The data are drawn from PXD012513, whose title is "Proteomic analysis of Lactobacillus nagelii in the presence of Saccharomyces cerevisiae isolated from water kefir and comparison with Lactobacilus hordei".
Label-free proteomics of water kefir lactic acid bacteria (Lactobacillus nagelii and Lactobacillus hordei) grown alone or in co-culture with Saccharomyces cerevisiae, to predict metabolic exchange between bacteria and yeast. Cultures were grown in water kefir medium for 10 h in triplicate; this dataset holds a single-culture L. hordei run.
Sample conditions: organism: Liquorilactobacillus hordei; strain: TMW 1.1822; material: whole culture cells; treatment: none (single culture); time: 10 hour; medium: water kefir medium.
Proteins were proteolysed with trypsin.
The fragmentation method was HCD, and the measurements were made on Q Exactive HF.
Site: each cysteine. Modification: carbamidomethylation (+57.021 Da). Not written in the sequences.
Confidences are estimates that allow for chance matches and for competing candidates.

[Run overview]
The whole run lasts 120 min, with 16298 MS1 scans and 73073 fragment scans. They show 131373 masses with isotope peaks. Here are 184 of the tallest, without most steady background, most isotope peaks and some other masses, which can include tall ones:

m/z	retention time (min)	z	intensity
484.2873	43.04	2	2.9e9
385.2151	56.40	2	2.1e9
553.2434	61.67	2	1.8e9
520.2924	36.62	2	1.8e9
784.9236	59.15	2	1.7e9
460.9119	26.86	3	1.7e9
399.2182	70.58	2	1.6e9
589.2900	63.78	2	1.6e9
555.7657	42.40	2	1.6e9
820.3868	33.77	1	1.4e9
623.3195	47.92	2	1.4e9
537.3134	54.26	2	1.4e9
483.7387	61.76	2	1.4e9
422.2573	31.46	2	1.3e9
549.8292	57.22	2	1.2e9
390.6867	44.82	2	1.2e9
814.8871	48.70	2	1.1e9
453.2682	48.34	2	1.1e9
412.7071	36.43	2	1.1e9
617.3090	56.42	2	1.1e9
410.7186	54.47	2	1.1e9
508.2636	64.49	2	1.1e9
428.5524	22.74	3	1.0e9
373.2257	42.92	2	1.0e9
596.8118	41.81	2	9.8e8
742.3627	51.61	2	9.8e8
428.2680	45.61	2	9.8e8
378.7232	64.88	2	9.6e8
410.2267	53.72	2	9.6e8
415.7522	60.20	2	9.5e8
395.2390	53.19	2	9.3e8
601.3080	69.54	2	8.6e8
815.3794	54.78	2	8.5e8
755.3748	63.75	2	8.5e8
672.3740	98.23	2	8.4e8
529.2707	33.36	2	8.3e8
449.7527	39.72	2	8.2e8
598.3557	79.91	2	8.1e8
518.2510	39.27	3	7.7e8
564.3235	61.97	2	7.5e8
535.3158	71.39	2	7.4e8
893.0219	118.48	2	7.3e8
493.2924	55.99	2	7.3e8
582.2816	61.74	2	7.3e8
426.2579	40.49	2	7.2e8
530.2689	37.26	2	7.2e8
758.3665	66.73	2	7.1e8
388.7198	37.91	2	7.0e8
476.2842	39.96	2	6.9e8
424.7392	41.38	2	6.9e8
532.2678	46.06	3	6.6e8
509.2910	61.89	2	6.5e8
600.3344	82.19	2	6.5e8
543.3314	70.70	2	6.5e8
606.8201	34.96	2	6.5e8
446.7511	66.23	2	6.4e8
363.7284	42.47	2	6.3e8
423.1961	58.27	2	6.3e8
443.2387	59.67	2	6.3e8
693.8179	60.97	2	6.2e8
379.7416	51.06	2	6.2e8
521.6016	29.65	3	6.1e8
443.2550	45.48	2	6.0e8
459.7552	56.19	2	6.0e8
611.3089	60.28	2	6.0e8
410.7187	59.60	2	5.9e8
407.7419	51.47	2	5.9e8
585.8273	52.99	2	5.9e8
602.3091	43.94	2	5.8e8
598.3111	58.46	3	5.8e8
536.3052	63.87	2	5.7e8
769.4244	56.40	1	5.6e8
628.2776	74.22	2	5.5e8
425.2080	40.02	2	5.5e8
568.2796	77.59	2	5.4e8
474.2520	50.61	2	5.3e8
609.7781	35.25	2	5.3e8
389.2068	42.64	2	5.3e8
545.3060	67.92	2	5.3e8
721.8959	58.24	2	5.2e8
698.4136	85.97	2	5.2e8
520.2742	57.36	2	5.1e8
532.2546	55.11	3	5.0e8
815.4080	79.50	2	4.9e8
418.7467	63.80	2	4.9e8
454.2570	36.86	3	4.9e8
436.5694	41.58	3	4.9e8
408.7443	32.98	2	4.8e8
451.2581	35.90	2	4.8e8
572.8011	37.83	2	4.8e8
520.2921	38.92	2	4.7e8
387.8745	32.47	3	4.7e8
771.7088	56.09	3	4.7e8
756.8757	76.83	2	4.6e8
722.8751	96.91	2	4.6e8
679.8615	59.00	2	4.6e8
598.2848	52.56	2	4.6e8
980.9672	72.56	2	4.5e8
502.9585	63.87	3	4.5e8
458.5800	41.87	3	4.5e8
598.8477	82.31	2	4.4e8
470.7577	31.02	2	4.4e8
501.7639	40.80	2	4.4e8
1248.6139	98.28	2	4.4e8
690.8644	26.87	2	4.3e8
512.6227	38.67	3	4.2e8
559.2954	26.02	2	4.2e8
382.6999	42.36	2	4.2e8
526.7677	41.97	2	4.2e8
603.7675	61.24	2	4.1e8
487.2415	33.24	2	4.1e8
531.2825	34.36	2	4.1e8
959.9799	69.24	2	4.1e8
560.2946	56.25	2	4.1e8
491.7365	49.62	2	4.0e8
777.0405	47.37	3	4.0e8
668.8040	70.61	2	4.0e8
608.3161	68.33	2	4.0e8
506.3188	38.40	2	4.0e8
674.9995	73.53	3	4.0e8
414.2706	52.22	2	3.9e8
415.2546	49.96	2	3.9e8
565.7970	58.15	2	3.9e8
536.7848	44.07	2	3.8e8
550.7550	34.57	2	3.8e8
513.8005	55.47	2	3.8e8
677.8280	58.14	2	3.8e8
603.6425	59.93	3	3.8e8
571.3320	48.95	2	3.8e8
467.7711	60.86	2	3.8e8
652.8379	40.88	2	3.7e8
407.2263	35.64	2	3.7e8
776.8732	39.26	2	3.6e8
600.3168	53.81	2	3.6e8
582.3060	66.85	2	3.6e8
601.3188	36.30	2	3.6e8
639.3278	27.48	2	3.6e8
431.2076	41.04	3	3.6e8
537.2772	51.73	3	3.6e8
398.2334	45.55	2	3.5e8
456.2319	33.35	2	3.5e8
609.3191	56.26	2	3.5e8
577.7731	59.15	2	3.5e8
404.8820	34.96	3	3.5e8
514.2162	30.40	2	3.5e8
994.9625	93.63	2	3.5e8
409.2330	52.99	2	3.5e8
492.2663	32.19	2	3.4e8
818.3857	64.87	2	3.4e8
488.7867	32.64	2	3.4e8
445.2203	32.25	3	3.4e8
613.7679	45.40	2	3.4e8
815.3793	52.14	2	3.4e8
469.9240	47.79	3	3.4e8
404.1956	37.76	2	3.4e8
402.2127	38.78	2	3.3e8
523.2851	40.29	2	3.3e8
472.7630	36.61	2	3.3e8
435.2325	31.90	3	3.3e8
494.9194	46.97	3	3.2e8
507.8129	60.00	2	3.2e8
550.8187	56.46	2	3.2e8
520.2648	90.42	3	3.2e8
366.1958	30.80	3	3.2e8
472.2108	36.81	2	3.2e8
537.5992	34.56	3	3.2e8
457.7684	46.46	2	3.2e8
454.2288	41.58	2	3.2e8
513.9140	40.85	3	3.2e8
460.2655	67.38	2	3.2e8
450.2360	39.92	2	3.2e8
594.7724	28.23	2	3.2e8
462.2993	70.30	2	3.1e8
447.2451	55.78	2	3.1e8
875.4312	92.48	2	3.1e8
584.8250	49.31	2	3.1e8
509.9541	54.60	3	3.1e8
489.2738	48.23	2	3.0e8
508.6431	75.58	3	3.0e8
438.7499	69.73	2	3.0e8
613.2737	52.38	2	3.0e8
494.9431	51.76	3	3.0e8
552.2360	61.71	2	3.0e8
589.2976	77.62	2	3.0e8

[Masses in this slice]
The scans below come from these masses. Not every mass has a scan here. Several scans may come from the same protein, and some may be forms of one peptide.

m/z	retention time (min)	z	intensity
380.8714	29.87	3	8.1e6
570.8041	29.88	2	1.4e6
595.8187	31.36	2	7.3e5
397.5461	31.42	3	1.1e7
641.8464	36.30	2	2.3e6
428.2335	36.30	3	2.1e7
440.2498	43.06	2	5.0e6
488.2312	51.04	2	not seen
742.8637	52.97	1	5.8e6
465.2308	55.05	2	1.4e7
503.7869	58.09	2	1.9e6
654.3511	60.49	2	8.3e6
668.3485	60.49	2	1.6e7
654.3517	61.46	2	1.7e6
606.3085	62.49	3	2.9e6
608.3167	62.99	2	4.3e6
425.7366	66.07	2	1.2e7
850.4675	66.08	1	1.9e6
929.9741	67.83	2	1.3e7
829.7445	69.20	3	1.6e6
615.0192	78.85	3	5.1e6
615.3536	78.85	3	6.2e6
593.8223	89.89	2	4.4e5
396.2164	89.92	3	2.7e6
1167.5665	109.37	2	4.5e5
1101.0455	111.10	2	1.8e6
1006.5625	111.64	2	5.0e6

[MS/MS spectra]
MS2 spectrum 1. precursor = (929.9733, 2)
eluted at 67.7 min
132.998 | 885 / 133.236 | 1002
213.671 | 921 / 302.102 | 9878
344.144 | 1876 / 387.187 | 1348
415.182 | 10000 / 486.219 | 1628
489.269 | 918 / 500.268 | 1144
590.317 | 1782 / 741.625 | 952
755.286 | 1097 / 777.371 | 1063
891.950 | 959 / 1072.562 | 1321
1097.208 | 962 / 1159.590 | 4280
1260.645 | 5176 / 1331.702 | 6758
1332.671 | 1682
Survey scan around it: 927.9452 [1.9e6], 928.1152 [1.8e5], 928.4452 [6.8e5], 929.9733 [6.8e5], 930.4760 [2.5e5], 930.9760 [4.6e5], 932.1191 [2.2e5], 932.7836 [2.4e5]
Peptide matches:
1. IDDAIATSNSPAITGDGIK: 90%
Assigned peaks: 415.18 is b4, 1331.70 is y14, 1260.65 is y13, 1159.59 is y12, 344.14 is b3, 590.32 is y6, 387.19 is a4, 1072.56 is y11, 489.27 is y5

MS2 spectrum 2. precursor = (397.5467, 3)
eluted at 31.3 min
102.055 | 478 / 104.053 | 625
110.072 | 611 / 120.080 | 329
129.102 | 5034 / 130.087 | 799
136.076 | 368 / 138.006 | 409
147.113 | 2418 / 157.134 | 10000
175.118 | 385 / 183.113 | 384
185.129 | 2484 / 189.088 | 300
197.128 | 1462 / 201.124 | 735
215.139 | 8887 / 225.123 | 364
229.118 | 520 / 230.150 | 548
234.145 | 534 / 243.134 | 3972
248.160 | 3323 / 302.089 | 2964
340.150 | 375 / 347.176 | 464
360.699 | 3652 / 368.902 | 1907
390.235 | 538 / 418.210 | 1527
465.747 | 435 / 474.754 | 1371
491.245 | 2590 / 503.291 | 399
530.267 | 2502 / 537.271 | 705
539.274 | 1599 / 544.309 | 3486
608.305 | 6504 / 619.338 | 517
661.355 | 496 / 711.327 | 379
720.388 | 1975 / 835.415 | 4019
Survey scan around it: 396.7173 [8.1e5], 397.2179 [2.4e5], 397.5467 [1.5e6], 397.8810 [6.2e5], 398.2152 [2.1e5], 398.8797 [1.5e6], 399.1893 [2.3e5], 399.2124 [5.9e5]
Peptide matches:
1. IEIDTKNETK: 99%
Assigned peaks: 215.14 is a2, 129.10 is y1-H2O, 835.42 is y7, 243.13 is b2, 360.70 is y6(2+), 248.16 is y2, 491.25 is y4, 530.27 is y9-H2O(2+), 147.11 is y1, 720.39 is y6, 539.27 is y9(2+), 418.21 is y7(2+), 474.75 is y8(2+), 130.09 is y1-NH3, 201.12 is int(ID-CO), 230.15 is y2-H2O, 229.12 is int(ID), 619.34 is y5, 102.06 is Imm-E, 465.75 is y8-H2O(2+), 225.12 is b2-H2O

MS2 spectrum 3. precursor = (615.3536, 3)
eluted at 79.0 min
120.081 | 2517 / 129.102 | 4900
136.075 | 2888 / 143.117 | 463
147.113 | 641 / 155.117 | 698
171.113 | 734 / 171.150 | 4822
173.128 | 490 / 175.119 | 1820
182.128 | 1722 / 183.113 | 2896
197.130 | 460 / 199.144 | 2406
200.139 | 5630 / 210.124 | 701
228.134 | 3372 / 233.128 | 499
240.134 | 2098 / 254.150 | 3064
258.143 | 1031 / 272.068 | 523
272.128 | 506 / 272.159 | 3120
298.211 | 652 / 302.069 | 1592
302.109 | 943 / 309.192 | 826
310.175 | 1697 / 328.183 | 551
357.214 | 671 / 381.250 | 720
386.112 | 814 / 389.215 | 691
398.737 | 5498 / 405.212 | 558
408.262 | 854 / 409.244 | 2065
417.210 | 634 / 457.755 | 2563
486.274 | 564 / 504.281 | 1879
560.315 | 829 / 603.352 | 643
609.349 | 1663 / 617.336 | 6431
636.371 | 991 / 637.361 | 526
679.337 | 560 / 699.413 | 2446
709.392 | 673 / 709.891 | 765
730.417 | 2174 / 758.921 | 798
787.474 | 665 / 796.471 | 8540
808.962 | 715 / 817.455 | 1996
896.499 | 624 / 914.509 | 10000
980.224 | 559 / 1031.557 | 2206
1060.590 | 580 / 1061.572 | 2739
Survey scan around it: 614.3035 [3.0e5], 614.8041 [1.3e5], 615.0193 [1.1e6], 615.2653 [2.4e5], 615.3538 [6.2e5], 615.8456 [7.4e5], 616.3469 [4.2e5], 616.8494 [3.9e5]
Peptide matches:
1. QVVVVEKFPSIGGNTIR as its M+1 isotope: 99%
Assigned peaks: 914.51 is y9, 617.34 is y6, 200.14 is a2, 171.15 is int(VV-CO), 228.13 is b2, 1061.57 is y10, 457.76 is y9(2+), 120.08 is Imm-F, 199.14 is int(VV), 730.42 is y7, 240.13 is int(EK-H2O), 409.24 is b4-NH3, 817.46 is y8, 504.28 is int(VEKF), 175.12 is y1, 310.18 is b3-NH3, 609.35 is precursor-NH3(3+), 258.14 is int(EK), 636.37 is b6-H2O, 408.26 is b4-H2O, 560.32 is y5, 309.19 is b3-H2O, 758.92 is y14(2+), 709.89 is y13(2+) M+1, 171.11 is int(IG), 210.12 is b2-H2O, 709.39 is y13(2+), 357.21 is int(VEK), 298.21 is int(VVV), 896.50 is y9-H2O, 405.21 is int(EKF), 637.36 is b6-NH3, 143.12 is int(IG-CO)

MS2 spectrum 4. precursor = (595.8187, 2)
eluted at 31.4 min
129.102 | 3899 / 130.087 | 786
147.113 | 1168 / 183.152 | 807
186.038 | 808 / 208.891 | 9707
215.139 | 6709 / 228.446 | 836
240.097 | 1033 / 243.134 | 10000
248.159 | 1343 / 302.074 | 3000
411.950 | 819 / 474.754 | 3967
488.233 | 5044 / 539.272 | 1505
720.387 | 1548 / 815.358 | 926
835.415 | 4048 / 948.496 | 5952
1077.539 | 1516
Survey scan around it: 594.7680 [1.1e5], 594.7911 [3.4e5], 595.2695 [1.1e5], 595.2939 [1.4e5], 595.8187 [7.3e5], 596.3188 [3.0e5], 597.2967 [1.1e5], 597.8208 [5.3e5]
Same neutral mass as scan 2, at another charge and at about the same time. Recurring here: scan 2's b2, y1, y2, y6, y7, y8(2+) and y9(2+).
Peptide matches:
1. IEIDTKNETK: 99%
Assigned peaks: 243.13 is b2, 215.14 is a2, 948.50 is y8, 835.42 is y7, 474.75 is y8(2+), 129.10 is y1-H2O, 720.39 is y6, 1077.54 is y9, 539.27 is y9(2+), 248.16 is y2, 147.11 is y1, 130.09 is y1-NH3

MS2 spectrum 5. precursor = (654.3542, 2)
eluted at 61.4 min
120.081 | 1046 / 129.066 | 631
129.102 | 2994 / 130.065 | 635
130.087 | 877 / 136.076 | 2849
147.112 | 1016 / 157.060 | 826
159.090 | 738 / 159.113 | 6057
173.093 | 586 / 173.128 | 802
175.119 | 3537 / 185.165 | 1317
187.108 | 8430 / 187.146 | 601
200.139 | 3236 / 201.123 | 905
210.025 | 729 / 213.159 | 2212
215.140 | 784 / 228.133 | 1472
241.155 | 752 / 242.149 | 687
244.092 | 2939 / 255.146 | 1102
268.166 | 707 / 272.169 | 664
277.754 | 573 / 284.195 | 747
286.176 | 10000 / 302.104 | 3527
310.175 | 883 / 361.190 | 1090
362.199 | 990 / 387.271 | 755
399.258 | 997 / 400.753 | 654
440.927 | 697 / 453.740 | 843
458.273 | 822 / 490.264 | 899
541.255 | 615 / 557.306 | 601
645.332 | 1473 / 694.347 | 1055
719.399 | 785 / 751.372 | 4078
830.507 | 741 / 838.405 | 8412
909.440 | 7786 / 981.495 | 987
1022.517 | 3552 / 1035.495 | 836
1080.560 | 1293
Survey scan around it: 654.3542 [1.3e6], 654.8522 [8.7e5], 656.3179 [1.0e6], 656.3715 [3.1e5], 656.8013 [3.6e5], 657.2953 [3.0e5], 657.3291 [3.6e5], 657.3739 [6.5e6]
Peptide matches:
1. SVVLASGGFGANTK: 99%
Assigned peaks: 286.18 is b3, 187.11 is b2, 838.41 is y9, 909.44 is y10, 159.11 is a2, 751.37 is y8, 1022.52 is y11, 129.10 is y1-H2O, 213.16 is int(VL), 185.17 is int(VL-CO), 694.35 is y7, 120.08 is Imm-F, 147.11 is y1, 399.26 is b4, 362.20 is y3, 490.26 is y5, 130.09 is y1-NH3, 284.20 is int(VLA), 268.17 is b3-H2O, 129.07 is int(GA)

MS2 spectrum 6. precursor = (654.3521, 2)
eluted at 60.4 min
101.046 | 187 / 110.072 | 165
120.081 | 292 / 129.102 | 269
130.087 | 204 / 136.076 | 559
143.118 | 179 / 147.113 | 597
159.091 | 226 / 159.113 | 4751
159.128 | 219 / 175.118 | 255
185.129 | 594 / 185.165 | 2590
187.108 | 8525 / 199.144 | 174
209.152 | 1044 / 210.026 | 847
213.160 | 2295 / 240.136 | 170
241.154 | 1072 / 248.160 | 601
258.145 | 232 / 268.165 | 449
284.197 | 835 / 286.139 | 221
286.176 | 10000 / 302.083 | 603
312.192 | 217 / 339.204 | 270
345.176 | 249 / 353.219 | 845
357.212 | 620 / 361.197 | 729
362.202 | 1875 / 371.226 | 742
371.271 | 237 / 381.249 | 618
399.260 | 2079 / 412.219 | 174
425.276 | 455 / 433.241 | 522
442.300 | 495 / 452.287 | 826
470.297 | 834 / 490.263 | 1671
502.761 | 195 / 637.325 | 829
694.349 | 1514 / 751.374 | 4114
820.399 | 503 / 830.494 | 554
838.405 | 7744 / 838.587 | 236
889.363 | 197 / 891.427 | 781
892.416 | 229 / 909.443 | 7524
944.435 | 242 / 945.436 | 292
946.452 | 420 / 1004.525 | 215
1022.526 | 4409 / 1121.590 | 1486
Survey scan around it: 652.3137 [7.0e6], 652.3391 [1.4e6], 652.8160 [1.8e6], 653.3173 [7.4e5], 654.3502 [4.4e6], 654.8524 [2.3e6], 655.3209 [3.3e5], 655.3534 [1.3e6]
Same precursor as scan 5. Recurring here: that scan's y1, y3, y5, y7, y8, y9, y10 and y11.
Peptide matches:
1. SVVLASGGFGANTK: 99%
Assigned peaks: 286.18 is b3, 187.11 is b2, 838.41 is y9, 909.44 is y10, 159.11 is a2, 1022.53 is y11, 751.37 is y8, 185.17 is int(VL-CO), 213.16 is int(VL), 399.26 is b4, 362.20 is y3, 490.26 is y5, 694.35 is y7, 1121.59 is y12, 284.20 is int(VLA), 470.30 is b5, 637.33 is y6, 452.29 is b5-H2O, 891.43 is y10-H2O, 371.23 is int(VLAS), 381.25 is b4-H2O, 248.16 is y2, 147.11 is y1, 185.13 is int(LA), 433.24 is y4, 820.40 is y9-H2O, 442.30 is a5, 268.17 is b3-H2O, 120.08 is Imm-F, 129.10 is y1-H2O, 345.18 is y3-NH3, 892.42 is y10-NH3, 130.09 is y1-NH3, 502.76 is y11-H2O(2+), 199.14 is int(VV)

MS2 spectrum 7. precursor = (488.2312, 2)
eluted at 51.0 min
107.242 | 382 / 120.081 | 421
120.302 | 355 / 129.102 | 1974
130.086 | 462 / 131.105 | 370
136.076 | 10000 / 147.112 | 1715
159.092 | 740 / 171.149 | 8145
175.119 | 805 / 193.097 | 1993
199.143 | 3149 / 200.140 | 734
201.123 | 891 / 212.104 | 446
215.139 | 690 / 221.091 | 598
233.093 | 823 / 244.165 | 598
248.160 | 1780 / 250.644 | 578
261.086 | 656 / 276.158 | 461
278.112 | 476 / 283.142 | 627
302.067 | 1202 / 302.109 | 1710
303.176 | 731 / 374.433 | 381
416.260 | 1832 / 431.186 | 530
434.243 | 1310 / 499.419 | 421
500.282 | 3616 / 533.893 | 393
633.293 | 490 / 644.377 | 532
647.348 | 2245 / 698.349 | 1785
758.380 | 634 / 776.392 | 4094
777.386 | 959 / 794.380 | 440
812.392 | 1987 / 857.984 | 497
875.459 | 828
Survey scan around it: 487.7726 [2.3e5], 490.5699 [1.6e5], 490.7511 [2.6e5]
Peptide matches:
1. YNTYWTK: 99%
Assigned peaks: 136.08 is Imm-Y, 812.39 is y6, 129.10 is y1-H2O, 698.35 is y5, 248.16 is y2, 147.11 is y1, 434.24 is y3, 159.09 is Imm-W, 261.09 is b2-NH3, 278.11 is b2, 130.09 is y1-NH3, 794.38 is y6-H2O
Looks chimeric with: VVEFPNAAK, 2+, precursor 487.77. Ions: 199.14 is b2, 500.28 is y5, 647.35 is y6, 776.39 is y7, 875.46 is y8

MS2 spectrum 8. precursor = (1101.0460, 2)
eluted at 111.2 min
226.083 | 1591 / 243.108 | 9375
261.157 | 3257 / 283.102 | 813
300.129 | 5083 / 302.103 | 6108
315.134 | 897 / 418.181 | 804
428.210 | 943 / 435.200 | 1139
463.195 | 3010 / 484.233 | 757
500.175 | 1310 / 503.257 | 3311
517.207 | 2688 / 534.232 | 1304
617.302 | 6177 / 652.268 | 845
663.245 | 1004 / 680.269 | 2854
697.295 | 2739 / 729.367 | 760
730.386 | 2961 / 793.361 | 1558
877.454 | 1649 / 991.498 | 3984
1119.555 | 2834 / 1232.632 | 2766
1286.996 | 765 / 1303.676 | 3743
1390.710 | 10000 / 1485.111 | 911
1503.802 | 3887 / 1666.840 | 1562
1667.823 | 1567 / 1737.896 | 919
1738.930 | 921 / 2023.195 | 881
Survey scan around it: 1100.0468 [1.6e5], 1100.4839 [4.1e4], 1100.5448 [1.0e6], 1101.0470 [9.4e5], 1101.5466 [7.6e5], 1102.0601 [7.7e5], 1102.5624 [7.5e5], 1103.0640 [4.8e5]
Peptide matches:
1. NQGYAYISALQNFINNQGGK as its M+1 isotope: 99%
Assigned peaks: 1390.71 is y13, 243.11 is b2, 617.30 is y6, 300.13 is b3, 991.50 is y9, 1503.80 is y14, 1303.68 is y12, 503.26 is y5, 261.16 is y3, 463.20 is b4, 730.39 is y7, 680.27 is b6-NH3, 1119.56 is y10, 1232.63 is y11, 697.30 is b6, 517.21 is b5-NH3, 877.45 is y8, 226.08 is b2-NH3, 1666.84 is y15, 793.36 is b7-NH3, 534.23 is b5, 435.20 is a4, 1737.90 is y16, 283.10 is b3-NH3

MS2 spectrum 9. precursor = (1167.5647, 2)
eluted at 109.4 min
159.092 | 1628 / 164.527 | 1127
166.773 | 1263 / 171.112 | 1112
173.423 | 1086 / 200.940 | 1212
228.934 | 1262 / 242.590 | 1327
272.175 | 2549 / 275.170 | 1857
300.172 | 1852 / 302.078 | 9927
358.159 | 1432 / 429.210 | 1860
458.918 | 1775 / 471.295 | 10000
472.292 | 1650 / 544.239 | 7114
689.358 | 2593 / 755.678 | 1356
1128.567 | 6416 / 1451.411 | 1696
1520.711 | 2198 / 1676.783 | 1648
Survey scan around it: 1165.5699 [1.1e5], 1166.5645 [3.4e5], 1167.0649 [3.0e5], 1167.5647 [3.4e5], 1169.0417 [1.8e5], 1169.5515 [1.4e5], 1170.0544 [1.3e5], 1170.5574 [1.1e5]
Peptide matches:
1. WLEDIGVEFDPNEVSMPVGAK as its M+2 isotope: 90%
Assigned peaks: 471.30 is y5, 544.24 is b4, 1128.57 is y11, 689.36 is y7, 272.18 is a2, 429.21 is b3, 275.17 is y3, 300.17 is b2, 159.09 is Imm-W, 358.16 is int(LED), 171.11 is int(IG)

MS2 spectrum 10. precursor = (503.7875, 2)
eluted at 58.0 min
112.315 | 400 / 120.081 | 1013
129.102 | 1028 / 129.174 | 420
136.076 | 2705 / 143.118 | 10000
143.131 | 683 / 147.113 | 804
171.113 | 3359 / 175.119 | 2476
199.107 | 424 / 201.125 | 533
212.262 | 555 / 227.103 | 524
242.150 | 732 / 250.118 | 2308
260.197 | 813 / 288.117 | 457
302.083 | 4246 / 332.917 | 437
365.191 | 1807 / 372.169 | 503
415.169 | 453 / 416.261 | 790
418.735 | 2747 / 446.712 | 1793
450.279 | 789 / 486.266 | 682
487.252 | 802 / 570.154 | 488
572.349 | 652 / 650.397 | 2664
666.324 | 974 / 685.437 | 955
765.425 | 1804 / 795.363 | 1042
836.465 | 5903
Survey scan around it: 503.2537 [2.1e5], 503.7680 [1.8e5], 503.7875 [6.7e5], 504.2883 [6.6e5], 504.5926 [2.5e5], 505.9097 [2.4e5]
Peptide matches:
1. GIADTVFKR: 99%
Assigned peaks: 143.12 is a2, 836.47 is y7, 171.11 is b2, 418.74 is y7(2+), 650.40 is y5, 175.12 is y1, 765.43 is y6, 120.08 is Imm-F, 450.28 is y3, 242.15 is b3, 201.13 is int(TV), 288.12 is int(ADT)

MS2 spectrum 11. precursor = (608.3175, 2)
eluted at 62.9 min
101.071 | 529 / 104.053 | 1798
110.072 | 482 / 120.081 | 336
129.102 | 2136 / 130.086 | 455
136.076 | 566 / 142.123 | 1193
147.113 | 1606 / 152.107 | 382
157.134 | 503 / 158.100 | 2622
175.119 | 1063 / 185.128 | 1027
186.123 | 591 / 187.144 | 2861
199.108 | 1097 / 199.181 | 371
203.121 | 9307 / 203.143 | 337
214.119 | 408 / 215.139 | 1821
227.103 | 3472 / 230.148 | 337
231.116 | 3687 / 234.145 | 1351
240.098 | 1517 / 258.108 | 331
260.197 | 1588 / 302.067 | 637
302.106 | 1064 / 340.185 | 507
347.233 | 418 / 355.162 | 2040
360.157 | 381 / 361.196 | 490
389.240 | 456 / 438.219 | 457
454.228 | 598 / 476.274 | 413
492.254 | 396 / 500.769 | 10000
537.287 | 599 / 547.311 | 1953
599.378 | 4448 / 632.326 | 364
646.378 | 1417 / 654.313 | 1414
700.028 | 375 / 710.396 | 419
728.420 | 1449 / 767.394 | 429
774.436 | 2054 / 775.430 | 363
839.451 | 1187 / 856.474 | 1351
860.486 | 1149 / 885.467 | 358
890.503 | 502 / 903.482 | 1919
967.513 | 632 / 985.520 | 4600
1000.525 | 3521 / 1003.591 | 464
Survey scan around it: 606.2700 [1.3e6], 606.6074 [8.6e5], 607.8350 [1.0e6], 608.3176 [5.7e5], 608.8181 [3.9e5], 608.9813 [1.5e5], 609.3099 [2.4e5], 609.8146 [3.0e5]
Peptide matches:
1. MVEQEPLELK: 99%
Assigned peaks: 203.12 is a2, 985.52 is y8, 599.38 is y5, 231.12 is b2, 129.10 is y1-H2O, 355.16 is int(QEP), 104.05 is Imm-M, 147.11 is y1, 260.20 is y2, 728.42 is y6, 856.47 is y7, 839.45 is y7-NH3, 967.51 is y8-H2O, 101.07 is Imm-Q, 340.19 is int(EPL), 389.24 is y3, 130.09 is y1-NH3, 360.16 is b3

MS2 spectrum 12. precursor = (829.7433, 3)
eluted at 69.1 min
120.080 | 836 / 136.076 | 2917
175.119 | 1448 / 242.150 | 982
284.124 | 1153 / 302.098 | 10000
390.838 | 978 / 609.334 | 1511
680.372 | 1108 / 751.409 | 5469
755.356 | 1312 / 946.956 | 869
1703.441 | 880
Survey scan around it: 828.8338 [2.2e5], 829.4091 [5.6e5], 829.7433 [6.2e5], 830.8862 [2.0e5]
Peptide matches:
1. ETAYNTSQQKIDEQVAAGTLYR as its M+1 isotope: 55%
2. something unlisted: 45%
Assigned peaks: 751.41 is y7, 136.08 is Imm-Y, 609.33 is y5, 175.12 is y1, 284.12 is b3-H2O, 680.37 is y6, 242.15 is int(VAA)

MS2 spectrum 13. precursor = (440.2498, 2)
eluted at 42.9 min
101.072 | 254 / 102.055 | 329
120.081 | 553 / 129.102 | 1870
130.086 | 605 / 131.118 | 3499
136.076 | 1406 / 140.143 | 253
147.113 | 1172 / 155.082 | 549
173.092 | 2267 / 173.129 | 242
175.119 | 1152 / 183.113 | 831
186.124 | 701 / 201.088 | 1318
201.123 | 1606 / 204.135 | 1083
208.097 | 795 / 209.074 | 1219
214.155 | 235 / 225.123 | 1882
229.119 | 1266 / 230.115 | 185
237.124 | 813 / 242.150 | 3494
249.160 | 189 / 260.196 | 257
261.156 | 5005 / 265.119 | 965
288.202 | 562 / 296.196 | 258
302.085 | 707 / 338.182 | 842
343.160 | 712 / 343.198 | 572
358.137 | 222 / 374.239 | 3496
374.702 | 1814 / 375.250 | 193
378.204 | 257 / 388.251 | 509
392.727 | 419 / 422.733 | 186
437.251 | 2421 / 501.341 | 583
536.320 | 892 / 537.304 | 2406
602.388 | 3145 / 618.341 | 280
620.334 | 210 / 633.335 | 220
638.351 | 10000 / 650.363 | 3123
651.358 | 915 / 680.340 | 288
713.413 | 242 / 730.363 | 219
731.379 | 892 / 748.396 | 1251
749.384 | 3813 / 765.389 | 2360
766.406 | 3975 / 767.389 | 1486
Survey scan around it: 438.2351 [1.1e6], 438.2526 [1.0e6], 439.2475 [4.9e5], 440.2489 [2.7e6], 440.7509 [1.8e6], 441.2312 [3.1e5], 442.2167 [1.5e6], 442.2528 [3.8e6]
Peptide matches:
1. IQTYLGGK: 99%
Assigned peaks: 638.35 is y6, 261.16 is y3, 766.41 is y7, 749.38 is y7-NH3, 374.24 is y4, 242.15 is b2, 537.30 is y5, 225.12 is b2-NH3, 129.10 is y1-H2O, 374.70 is y7-H2O(2+), 136.08 is Imm-Y, 748.40 is y7-H2O, 147.11 is y1, 204.14 is y2, 265.12 is int(TY), 237.12 is int(TY-CO), 186.12 is y2-H2O, 130.09 is y1-NH3, 343.20 is b3, 378.20 is int(TYL), 101.07 is Imm-Q, 214.16 is a2, 620.33 is y6-H2O, 230.12 is int(QT)

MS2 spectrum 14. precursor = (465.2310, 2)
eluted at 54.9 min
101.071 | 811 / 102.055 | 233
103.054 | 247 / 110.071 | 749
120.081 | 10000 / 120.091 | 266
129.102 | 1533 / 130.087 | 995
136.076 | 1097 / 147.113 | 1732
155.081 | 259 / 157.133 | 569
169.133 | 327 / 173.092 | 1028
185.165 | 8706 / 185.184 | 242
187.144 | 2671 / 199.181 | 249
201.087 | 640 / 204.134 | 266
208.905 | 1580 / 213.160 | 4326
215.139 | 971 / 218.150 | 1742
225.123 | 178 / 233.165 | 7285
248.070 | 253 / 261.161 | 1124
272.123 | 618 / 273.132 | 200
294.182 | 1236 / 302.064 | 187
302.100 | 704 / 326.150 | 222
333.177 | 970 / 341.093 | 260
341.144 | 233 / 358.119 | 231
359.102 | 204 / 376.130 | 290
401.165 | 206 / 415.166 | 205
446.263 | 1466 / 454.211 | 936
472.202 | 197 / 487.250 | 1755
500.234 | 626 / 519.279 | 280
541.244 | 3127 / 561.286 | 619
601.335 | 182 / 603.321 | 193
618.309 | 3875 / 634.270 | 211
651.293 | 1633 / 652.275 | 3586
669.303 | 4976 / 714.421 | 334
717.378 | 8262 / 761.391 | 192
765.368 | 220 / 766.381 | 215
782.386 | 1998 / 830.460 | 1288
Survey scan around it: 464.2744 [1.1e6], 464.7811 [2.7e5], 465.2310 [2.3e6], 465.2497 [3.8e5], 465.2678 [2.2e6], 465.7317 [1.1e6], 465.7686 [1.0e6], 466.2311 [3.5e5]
Peptide matches:
1. FLQSCFK: 99%
Assigned peaks: 120.08 is Imm-F, 233.17 is a2, 669.30 is y5, 652.28 is y5-NH3, 541.24 is y4, 782.39 is y6, 147.11 is y1, 651.29 is y5-H2O, 129.10 is y1-H2O, 294.18 is y2, 261.16 is b2, 130.09 is y1-NH3, 454.21 is y3, 101.07 is Imm-Q, 376.13 is int(QSC), 248.07 is int(SC), 358.12 is int(QSC-H2O), 326.15 is y5-H2O(2+), 765.37 is y6-NH3
Looks chimeric with: VLVGDIDAK, 2+, precursor 465.27. Ions: 213.16 is b2, 218.15 is y2, 333.18 is y3, 446.26 is y4, 561.29 is y5, 618.31 is y6, 717.38 is y7, 830.46 is y8

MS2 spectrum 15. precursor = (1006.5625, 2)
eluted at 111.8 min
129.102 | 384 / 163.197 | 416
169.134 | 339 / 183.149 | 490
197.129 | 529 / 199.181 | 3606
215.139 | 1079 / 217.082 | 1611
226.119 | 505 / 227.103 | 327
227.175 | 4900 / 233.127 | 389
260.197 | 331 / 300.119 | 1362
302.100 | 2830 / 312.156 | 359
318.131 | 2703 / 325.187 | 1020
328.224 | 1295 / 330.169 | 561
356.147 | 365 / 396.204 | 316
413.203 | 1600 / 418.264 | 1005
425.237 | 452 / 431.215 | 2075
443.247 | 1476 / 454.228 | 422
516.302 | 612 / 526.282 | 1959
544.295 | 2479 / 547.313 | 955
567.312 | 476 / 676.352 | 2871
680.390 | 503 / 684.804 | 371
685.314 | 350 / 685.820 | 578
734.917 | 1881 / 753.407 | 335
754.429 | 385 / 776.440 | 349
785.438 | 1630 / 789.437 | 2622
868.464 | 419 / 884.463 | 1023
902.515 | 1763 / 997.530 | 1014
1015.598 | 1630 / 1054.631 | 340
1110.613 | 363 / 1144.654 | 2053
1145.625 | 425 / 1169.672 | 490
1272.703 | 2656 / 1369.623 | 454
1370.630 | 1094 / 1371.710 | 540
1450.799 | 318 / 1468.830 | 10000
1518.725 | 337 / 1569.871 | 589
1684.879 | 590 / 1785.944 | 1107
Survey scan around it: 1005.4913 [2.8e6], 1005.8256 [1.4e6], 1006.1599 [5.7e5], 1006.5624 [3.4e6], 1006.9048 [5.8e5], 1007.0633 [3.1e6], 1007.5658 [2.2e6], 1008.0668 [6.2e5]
Peptide matches:
1. ILTDTPVQELLIEEGTIK: 99%
Assigned peaks: 1468.83 is y13, 227.18 is b2, 199.18 is a2, 676.35 is y6, 318.13 is int(TDT), 1272.70 is y11, 789.44 is y7, 544.30 is b5, 431.22 is int(LTDT), 1144.65 is y10, 526.28 is b5-H2O, 734.92 is y13(2+), 902.52 is y8, 785.44 is y14(2+), 1015.60 is y9, 217.08 is int(TD), 413.20 is int(DTPV), 443.25 is b4, 300.12 is int(TDT-H2O), 328.22 is b3, 1785.94 is y16, 215.14 is int(LT), 884.46 is y16-H2O(2+), 325.19 is int(PVQ), 997.53 is b9, 418.26 is y4, 547.31 is y5, 516.30 is a5, 1684.88 is y15, 1569.87 is y14, 197.13 is int(PV), 567.31 is int(PVQEL), 425.24 is b4-H2O, 454.23 is int(PVQE), 868.46 is b8, 129.10 is y1-H2O, 1110.61 is b10, 776.44 is y14-H2O(2+), 169.13 is int(PV-CO), 260.20 is y2, 1450.80 is y13-H2O

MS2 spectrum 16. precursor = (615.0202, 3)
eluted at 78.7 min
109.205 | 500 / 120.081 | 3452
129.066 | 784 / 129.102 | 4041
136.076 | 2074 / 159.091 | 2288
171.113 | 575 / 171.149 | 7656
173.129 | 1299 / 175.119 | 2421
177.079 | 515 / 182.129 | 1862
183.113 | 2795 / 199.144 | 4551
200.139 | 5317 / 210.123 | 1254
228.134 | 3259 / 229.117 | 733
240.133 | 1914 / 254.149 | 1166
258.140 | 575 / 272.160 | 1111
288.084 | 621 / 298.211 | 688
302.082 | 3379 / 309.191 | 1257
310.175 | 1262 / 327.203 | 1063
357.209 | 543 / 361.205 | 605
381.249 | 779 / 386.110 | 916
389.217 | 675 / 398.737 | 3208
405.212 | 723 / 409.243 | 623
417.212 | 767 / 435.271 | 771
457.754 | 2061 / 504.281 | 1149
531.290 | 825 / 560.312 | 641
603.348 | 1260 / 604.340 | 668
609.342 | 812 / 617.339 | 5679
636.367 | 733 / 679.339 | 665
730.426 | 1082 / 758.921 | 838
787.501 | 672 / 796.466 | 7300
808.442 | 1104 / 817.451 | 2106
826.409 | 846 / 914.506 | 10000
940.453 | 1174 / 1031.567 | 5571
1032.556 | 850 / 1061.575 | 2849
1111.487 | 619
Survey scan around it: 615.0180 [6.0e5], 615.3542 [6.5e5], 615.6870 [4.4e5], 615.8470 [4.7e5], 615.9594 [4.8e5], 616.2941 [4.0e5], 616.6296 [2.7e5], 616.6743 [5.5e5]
Peptide matches:
1. QVVVVEKFPSIGGNTIR: 99%
Assigned peaks: 914.51 is y9, 171.15 is int(VV-CO), 617.34 is y6, 200.14 is a2, 199.14 is int(VV), 120.08 is Imm-F, 228.13 is b2, 1061.58 is y10, 175.12 is y1, 817.45 is y8, 457.75 is y9(2+), 310.18 is b3-NH3, 309.19 is b3-H2O, 210.12 is b2-H2O, 504.28 is int(VEKF), 730.43 is y7, 327.20 is b3, 758.92 is y14(2+), 531.29 is y10(2+), 609.34 is precursor-NH3(3+), 229.12 is int(VE), 636.37 is b6-H2O, 405.21 is int(EKF), 298.21 is int(VVV), 560.31 is y5, 409.24 is b4-NH3, 171.11 is int(IG)
Looks chimeric with: ECNFDEFIR, 2+, precursor 615.27. Ions: 435.27 is y3, 679.34 is y5, 826.41 is y6, 940.45 is y7

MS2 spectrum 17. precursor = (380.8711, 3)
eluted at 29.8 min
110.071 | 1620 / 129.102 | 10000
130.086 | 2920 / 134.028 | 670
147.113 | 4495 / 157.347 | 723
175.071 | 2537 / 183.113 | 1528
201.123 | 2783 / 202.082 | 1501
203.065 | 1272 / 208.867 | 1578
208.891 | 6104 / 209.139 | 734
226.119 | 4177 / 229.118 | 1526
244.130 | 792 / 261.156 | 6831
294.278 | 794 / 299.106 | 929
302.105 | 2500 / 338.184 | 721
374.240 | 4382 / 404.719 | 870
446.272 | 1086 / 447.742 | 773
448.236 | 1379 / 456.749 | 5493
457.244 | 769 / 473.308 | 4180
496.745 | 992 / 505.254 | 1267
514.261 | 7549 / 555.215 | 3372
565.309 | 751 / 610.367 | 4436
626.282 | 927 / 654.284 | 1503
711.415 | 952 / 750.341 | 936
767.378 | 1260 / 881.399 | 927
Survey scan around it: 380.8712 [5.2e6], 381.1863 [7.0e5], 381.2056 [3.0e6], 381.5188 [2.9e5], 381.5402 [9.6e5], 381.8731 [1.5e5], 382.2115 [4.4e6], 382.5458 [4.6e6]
Peptide matches:
1. IDSNTHVLNK: 99%
Assigned peaks: 129.10 is y1-H2O, 514.26 is y9(2+), 261.16 is y2, 456.75 is y8(2+), 147.11 is y1, 610.37 is y5, 374.24 is y3, 473.31 is y4, 130.09 is y1-NH3, 201.12 is a2, 175.07 is int(DS-CO), 110.07 is Imm-H, 229.12 is b2, 202.08 is int(SN), 448.24 is y8-NH3(2+), 203.07 is int(DS), 505.25 is y9-H2O(2+), 711.42 is y6, 750.34 is b7-NH3, 404.72 is y7-NH3(2+), 244.13 is y2-NH3, 447.74 is y8-H2O(2+), 338.18 is int(THV)

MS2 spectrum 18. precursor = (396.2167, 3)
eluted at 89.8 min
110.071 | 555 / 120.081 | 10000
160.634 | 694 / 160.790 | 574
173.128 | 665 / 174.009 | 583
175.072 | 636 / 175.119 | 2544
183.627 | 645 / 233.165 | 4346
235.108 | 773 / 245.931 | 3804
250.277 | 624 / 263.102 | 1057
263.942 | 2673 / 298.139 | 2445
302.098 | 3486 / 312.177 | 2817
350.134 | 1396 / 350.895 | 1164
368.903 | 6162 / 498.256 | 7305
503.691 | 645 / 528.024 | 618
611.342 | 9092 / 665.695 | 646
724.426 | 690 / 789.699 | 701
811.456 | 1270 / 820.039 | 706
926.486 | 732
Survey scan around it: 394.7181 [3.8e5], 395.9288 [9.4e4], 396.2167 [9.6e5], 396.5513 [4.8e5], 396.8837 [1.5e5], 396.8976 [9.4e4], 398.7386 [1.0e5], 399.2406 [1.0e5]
Peptide matches:
1. LFDSILWHR: 99%
Assigned peaks: 120.08 is Imm-F, 611.34 is y4, 498.26 is y3, 233.17 is a2, 312.18 is y2, 175.12 is y1, 350.13 is int(FDS), 811.46 is y6, 263.10 is int(FD), 235.11 is int(FD-CO), 926.49 is y7, 724.43 is y5, 110.07 is Imm-H

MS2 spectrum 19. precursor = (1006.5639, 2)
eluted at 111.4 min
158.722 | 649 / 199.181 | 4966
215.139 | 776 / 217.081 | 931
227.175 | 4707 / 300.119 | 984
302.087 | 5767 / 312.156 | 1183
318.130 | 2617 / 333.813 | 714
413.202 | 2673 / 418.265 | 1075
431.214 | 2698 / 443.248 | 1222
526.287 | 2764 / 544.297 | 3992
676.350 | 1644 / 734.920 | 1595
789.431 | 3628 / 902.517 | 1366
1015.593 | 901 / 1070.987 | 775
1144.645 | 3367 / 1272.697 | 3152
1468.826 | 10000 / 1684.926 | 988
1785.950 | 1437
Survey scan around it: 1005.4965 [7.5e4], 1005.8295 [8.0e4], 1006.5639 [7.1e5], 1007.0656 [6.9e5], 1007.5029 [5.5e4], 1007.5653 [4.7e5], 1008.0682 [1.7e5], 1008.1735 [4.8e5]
Same precursor as scan 15 and at about the same time. Recurring here: that scan's y7, y8, y9, y10, y11, y13, y13(2+) and y16.
Peptide matches:
1. ILTDTPVQELLIEEGTIK: 99%
Assigned peaks: 1468.83 is y13, 199.18 is a2, 227.18 is b2, 544.30 is b5, 789.43 is y7, 1144.65 is y10, 1272.70 is y11, 526.29 is b5-H2O, 431.21 is int(LTDT), 413.20 is int(DTPV), 318.13 is int(TDT), 676.35 is y6, 734.92 is y13(2+), 1785.95 is y16, 902.52 is y8, 443.25 is b4, 418.27 is y4, 300.12 is int(TDT-H2O), 217.08 is int(TD), 1015.59 is y9, 215.14 is int(LT)

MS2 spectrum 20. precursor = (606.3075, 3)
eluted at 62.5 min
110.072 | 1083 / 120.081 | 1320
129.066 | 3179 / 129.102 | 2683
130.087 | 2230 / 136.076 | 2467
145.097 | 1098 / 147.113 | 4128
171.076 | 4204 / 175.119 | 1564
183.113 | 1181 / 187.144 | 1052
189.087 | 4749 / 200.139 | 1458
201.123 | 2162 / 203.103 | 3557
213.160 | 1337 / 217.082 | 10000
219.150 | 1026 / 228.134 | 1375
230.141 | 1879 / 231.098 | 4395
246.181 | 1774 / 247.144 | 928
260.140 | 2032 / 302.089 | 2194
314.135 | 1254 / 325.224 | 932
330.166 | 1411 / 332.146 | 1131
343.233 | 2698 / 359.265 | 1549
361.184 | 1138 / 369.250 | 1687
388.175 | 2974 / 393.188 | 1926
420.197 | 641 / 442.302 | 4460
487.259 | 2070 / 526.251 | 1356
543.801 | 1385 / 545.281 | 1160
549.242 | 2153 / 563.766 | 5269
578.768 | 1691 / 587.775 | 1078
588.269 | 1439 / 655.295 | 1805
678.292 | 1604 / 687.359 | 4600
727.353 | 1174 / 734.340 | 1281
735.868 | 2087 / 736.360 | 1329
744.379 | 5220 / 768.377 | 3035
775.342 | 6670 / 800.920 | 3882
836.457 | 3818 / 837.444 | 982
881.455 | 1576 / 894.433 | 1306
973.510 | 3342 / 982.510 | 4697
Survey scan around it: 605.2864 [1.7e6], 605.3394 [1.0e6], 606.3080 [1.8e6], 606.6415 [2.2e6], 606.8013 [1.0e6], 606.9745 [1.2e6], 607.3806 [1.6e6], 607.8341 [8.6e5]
Peptide matches:
1. TDLNGTEIHGQYELVK: 99%
Assigned peaks: 217.08 is b2, 744.38 is y13(2+), 189.09 is a2, 687.36 is y12(2+), 147.11 is y1, 800.92 is y14(2+), 836.46 is y7, 973.51 is y8, 129.10 is y1-H2O, 136.08 is Imm-Y, 130.09 is y1-NH3, 735.87 is y13-NH3(2+), 487.26 is y8(2+), 246.18 is y2, 359.27 is y3, 330.17 is b3, 543.80 is y9(2+), 110.07 is Imm-H

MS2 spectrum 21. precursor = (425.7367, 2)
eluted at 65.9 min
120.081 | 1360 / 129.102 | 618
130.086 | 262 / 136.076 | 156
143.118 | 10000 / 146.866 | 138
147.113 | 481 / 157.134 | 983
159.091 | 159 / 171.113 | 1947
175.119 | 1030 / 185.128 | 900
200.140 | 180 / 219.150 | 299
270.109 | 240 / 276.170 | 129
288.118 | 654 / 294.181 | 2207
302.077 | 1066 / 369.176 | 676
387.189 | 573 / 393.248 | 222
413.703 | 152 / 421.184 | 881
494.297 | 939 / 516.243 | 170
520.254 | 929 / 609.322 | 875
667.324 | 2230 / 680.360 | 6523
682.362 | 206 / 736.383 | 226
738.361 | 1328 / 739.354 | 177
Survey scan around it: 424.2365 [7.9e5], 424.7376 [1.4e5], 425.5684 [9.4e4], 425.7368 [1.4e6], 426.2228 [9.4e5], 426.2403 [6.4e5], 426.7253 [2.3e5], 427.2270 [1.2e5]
Relative to scan 10, this peptide measures about 156.10 Da lighter. The peaks in common include scan 10's b2. Moved by the same mass: scan 10's y3 to 294.18 (y2 here), y5 to 494.30 (y4 here), y6 to 609.32 (y5 here), y7 to 680.36 (y6 here).
Peptide matches:
1. GIADTVFK: 99%
Assigned peaks: 143.12 is a2, 680.36 is y6, 294.18 is y2, 171.11 is b2, 120.08 is Imm-F, 494.30 is y4, 609.32 is y5, 288.12 is int(ADT), 129.10 is y1-H2O, 387.19 is int(ADTV), 147.11 is y1, 130.09 is y1-NH3, 270.11 is int(ADT-H2O), 393.25 is y3, 276.17 is y2-H2O
Looks chimeric with: IAFVMDR, 2+, precursor 426.22. Ions: 175.12 is y1, 185.13 is b2, 421.18 is y3, 520.25 is y4, 667.32 is y5, 738.36 is y6

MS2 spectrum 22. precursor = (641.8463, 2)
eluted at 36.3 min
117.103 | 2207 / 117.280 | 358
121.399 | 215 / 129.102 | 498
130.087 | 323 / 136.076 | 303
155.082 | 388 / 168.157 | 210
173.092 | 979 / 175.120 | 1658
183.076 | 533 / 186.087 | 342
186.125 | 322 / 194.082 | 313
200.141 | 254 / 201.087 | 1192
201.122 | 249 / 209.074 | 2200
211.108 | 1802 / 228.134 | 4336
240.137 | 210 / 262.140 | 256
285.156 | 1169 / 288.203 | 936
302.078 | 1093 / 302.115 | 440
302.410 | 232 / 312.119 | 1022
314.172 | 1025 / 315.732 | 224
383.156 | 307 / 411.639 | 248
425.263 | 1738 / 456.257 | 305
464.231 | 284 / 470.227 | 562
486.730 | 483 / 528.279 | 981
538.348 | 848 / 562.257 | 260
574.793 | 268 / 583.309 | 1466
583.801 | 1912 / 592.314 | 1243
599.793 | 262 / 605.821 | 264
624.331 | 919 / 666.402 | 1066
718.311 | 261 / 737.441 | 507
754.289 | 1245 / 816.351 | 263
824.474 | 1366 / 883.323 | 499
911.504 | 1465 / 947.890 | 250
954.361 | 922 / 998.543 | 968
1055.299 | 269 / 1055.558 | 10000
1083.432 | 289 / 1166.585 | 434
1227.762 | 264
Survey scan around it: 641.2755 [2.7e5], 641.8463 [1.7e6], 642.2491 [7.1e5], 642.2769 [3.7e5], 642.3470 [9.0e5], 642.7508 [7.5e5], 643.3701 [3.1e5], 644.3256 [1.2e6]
Peptide matches:
1. VQGSSSAQLHLR: 99%
Assigned peaks: 1055.56 is y10, 228.13 is b2, 583.80 is y11-NH3(2+), 211.11 is b2-NH3, 425.26 is y3, 175.12 is y1, 583.31 is y11-H2O(2+), 911.50 is y8, 824.47 is y7, 592.31 is y11(2+), 285.16 is b3, 666.40 is y5, 528.28 is y10(2+), 998.54 is y9, 288.20 is y2, 538.35 is y4, 737.44 is y6, 1166.59 is y11-NH3, 186.09 is int(QG), 456.26 is y8(2+), 200.14 is a2

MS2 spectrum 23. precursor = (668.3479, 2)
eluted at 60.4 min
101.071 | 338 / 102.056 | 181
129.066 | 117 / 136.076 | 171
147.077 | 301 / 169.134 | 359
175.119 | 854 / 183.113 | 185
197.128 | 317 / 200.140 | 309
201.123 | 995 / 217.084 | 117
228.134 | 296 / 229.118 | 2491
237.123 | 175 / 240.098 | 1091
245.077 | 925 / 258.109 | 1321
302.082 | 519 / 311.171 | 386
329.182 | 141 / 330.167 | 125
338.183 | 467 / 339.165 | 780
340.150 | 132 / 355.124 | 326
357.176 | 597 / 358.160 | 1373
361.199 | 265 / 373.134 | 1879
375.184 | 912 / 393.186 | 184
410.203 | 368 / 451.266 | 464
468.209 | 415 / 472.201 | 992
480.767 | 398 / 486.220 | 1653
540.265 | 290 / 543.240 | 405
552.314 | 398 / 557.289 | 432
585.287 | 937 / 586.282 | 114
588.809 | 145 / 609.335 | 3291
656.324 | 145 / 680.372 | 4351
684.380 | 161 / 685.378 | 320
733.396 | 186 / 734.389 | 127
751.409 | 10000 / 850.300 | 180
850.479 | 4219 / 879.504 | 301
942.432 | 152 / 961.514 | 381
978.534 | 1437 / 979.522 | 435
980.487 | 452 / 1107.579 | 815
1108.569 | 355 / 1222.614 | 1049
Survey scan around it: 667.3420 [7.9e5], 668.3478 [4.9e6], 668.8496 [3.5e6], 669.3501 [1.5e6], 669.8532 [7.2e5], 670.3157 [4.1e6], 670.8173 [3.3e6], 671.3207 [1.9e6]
Peptide matches:
1. IDEQVAAGTLYR: 99%
Assigned peaks: 751.41 is y7, 680.37 is y6, 850.48 is y8, 609.34 is y5, 229.12 is b2, 373.13 is int(DEQ), 486.22 is b4, 978.53 is y9, 358.16 is b3, 258.11 is int(EQ), 240.10 is int(EQ-H2O), 1222.61 is y11, 201.12 is a2, 472.20 is int(DEQV), 585.29 is b5, 245.08 is int(DE), 175.12 is y1, 1107.58 is y10, 339.17 is int(EQV-H2O), 357.18 is int(EQV), 338.18 is y2, 451.27 is y3, 557.29 is a5, 468.21 is b4-H2O, 480.77 is y9-H2O(2+), 552.31 is y4, 961.51 is y9-NH3, 101.07 is Imm-Q, 355.12 is int(DEQ-H2O), 200.14 is int(QV-CO), 228.13 is int(QV), 733.40 is y7-H2O, 102.06 is Imm-E, 136.08 is Imm-Y, 656.32 is b6, 340.15 is b3-H2O, 734.39 is y7-NH3, 330.17 is a3, 129.07 is int(AG), 217.08 is int(DE-CO)

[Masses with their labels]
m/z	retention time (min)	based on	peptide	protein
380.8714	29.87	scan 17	IDSNTHVLNK	Urocanate reductase (A0A3Q8CL48)
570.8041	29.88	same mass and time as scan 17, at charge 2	IDSNTHVLNK	Urocanate reductase (A0A3Q8CL48)
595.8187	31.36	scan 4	IEIDTKNETK	Urocanate reductase (A0A3Q8CL48)
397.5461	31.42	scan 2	IEIDTKNETK	Urocanate reductase (A0A3Q8CL48)
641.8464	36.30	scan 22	VQGSSSAQLHLR	Urocanate reductase (A0A3Q8CL48)
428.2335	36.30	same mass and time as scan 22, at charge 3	VQGSSSAQLHLR	Urocanate reductase (A0A3Q8CL48)
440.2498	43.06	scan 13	IQTYLGGK	Urocanate reductase (A0A3Q8CL48)
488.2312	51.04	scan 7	YNTYWTK	Urocanate reductase (A0A3Q8CL48)
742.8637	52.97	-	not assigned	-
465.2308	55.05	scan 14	FLQSCFK	Urocanate reductase (A0A3Q8CL48)
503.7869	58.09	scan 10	GIADTVFKR	Urocanate reductase (A0A3Q8CL48)
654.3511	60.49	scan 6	SVVLASGGFGANTK	Urocanate reductase (A0A3Q8CL48)
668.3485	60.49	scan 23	IDEQVAAGTLYR	Urocanate reductase (A0A3Q8CL48)
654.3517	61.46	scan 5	SVVLASGGFGANTK	Urocanate reductase (A0A3Q8CL48)
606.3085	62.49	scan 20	TDLNGTEIHGQYELVK	Urocanate reductase (A0A3Q8CL48)
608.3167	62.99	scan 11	MVEQEPLELK	Urocanate reductase (A0A3Q8CL48)
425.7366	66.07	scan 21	GIADTVFK	Urocanate reductase (A0A3Q8CL48)
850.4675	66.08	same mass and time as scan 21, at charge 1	GIADTVFK	Urocanate reductase (A0A3Q8CL48)
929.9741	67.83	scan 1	IDDAIATSNSPAITGDGIK	Urocanate reductase (A0A3Q8CL48)
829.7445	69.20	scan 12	ETAYNTSQQKIDEQVAAGTLYR as its M+1 isotope (uncertain)	Urocanate reductase (A0A3Q8CL48), if the peptide is right
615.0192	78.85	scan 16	QVVVVEKFPSIGGNTIR	Urocanate reductase (A0A3Q8CL48)
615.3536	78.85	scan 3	QVVVVEKFPSIGGNTIR as its M+1 isotope	Urocanate reductase (A0A3Q8CL48)
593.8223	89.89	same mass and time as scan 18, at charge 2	LFDSILWHR	Urocanate reductase (A0A3Q8CL48)
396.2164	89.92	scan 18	LFDSILWHR	Urocanate reductase (A0A3Q8CL48)
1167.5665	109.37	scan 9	WLEDIGVEFDPNEVSMPVGAK as its M+2 isotope	Urocanate reductase (A0A3Q8CL48)
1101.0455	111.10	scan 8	NQGYAYISALQNFINNQGGK as its M+1 isotope	Urocanate reductase (A0A3Q8CL48)
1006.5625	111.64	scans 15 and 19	ILTDTPVQELLIEEGTIK	Urocanate reductase (A0A3Q8CL48)

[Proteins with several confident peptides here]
- Scans 1, 2, 3, 4, 5, 6, 7, 8, 9, 10, 11, 13, 14, 15, 16, 17, 18, 19, 20, 21, 22 and 23: 18 peptides of Urocanate reductase (BSQ49_01200, A0A3Q8CL48, Liquorilactobacillus hordei). These scans cover residues 112-123, 164-170, 220-238, 291-300, 325-341, 404-420, 422-437, 449-469, 479-516, 534-547, 552-577, 667-678 and 747-756 of its 806 residues. Scan 12 may belong here too.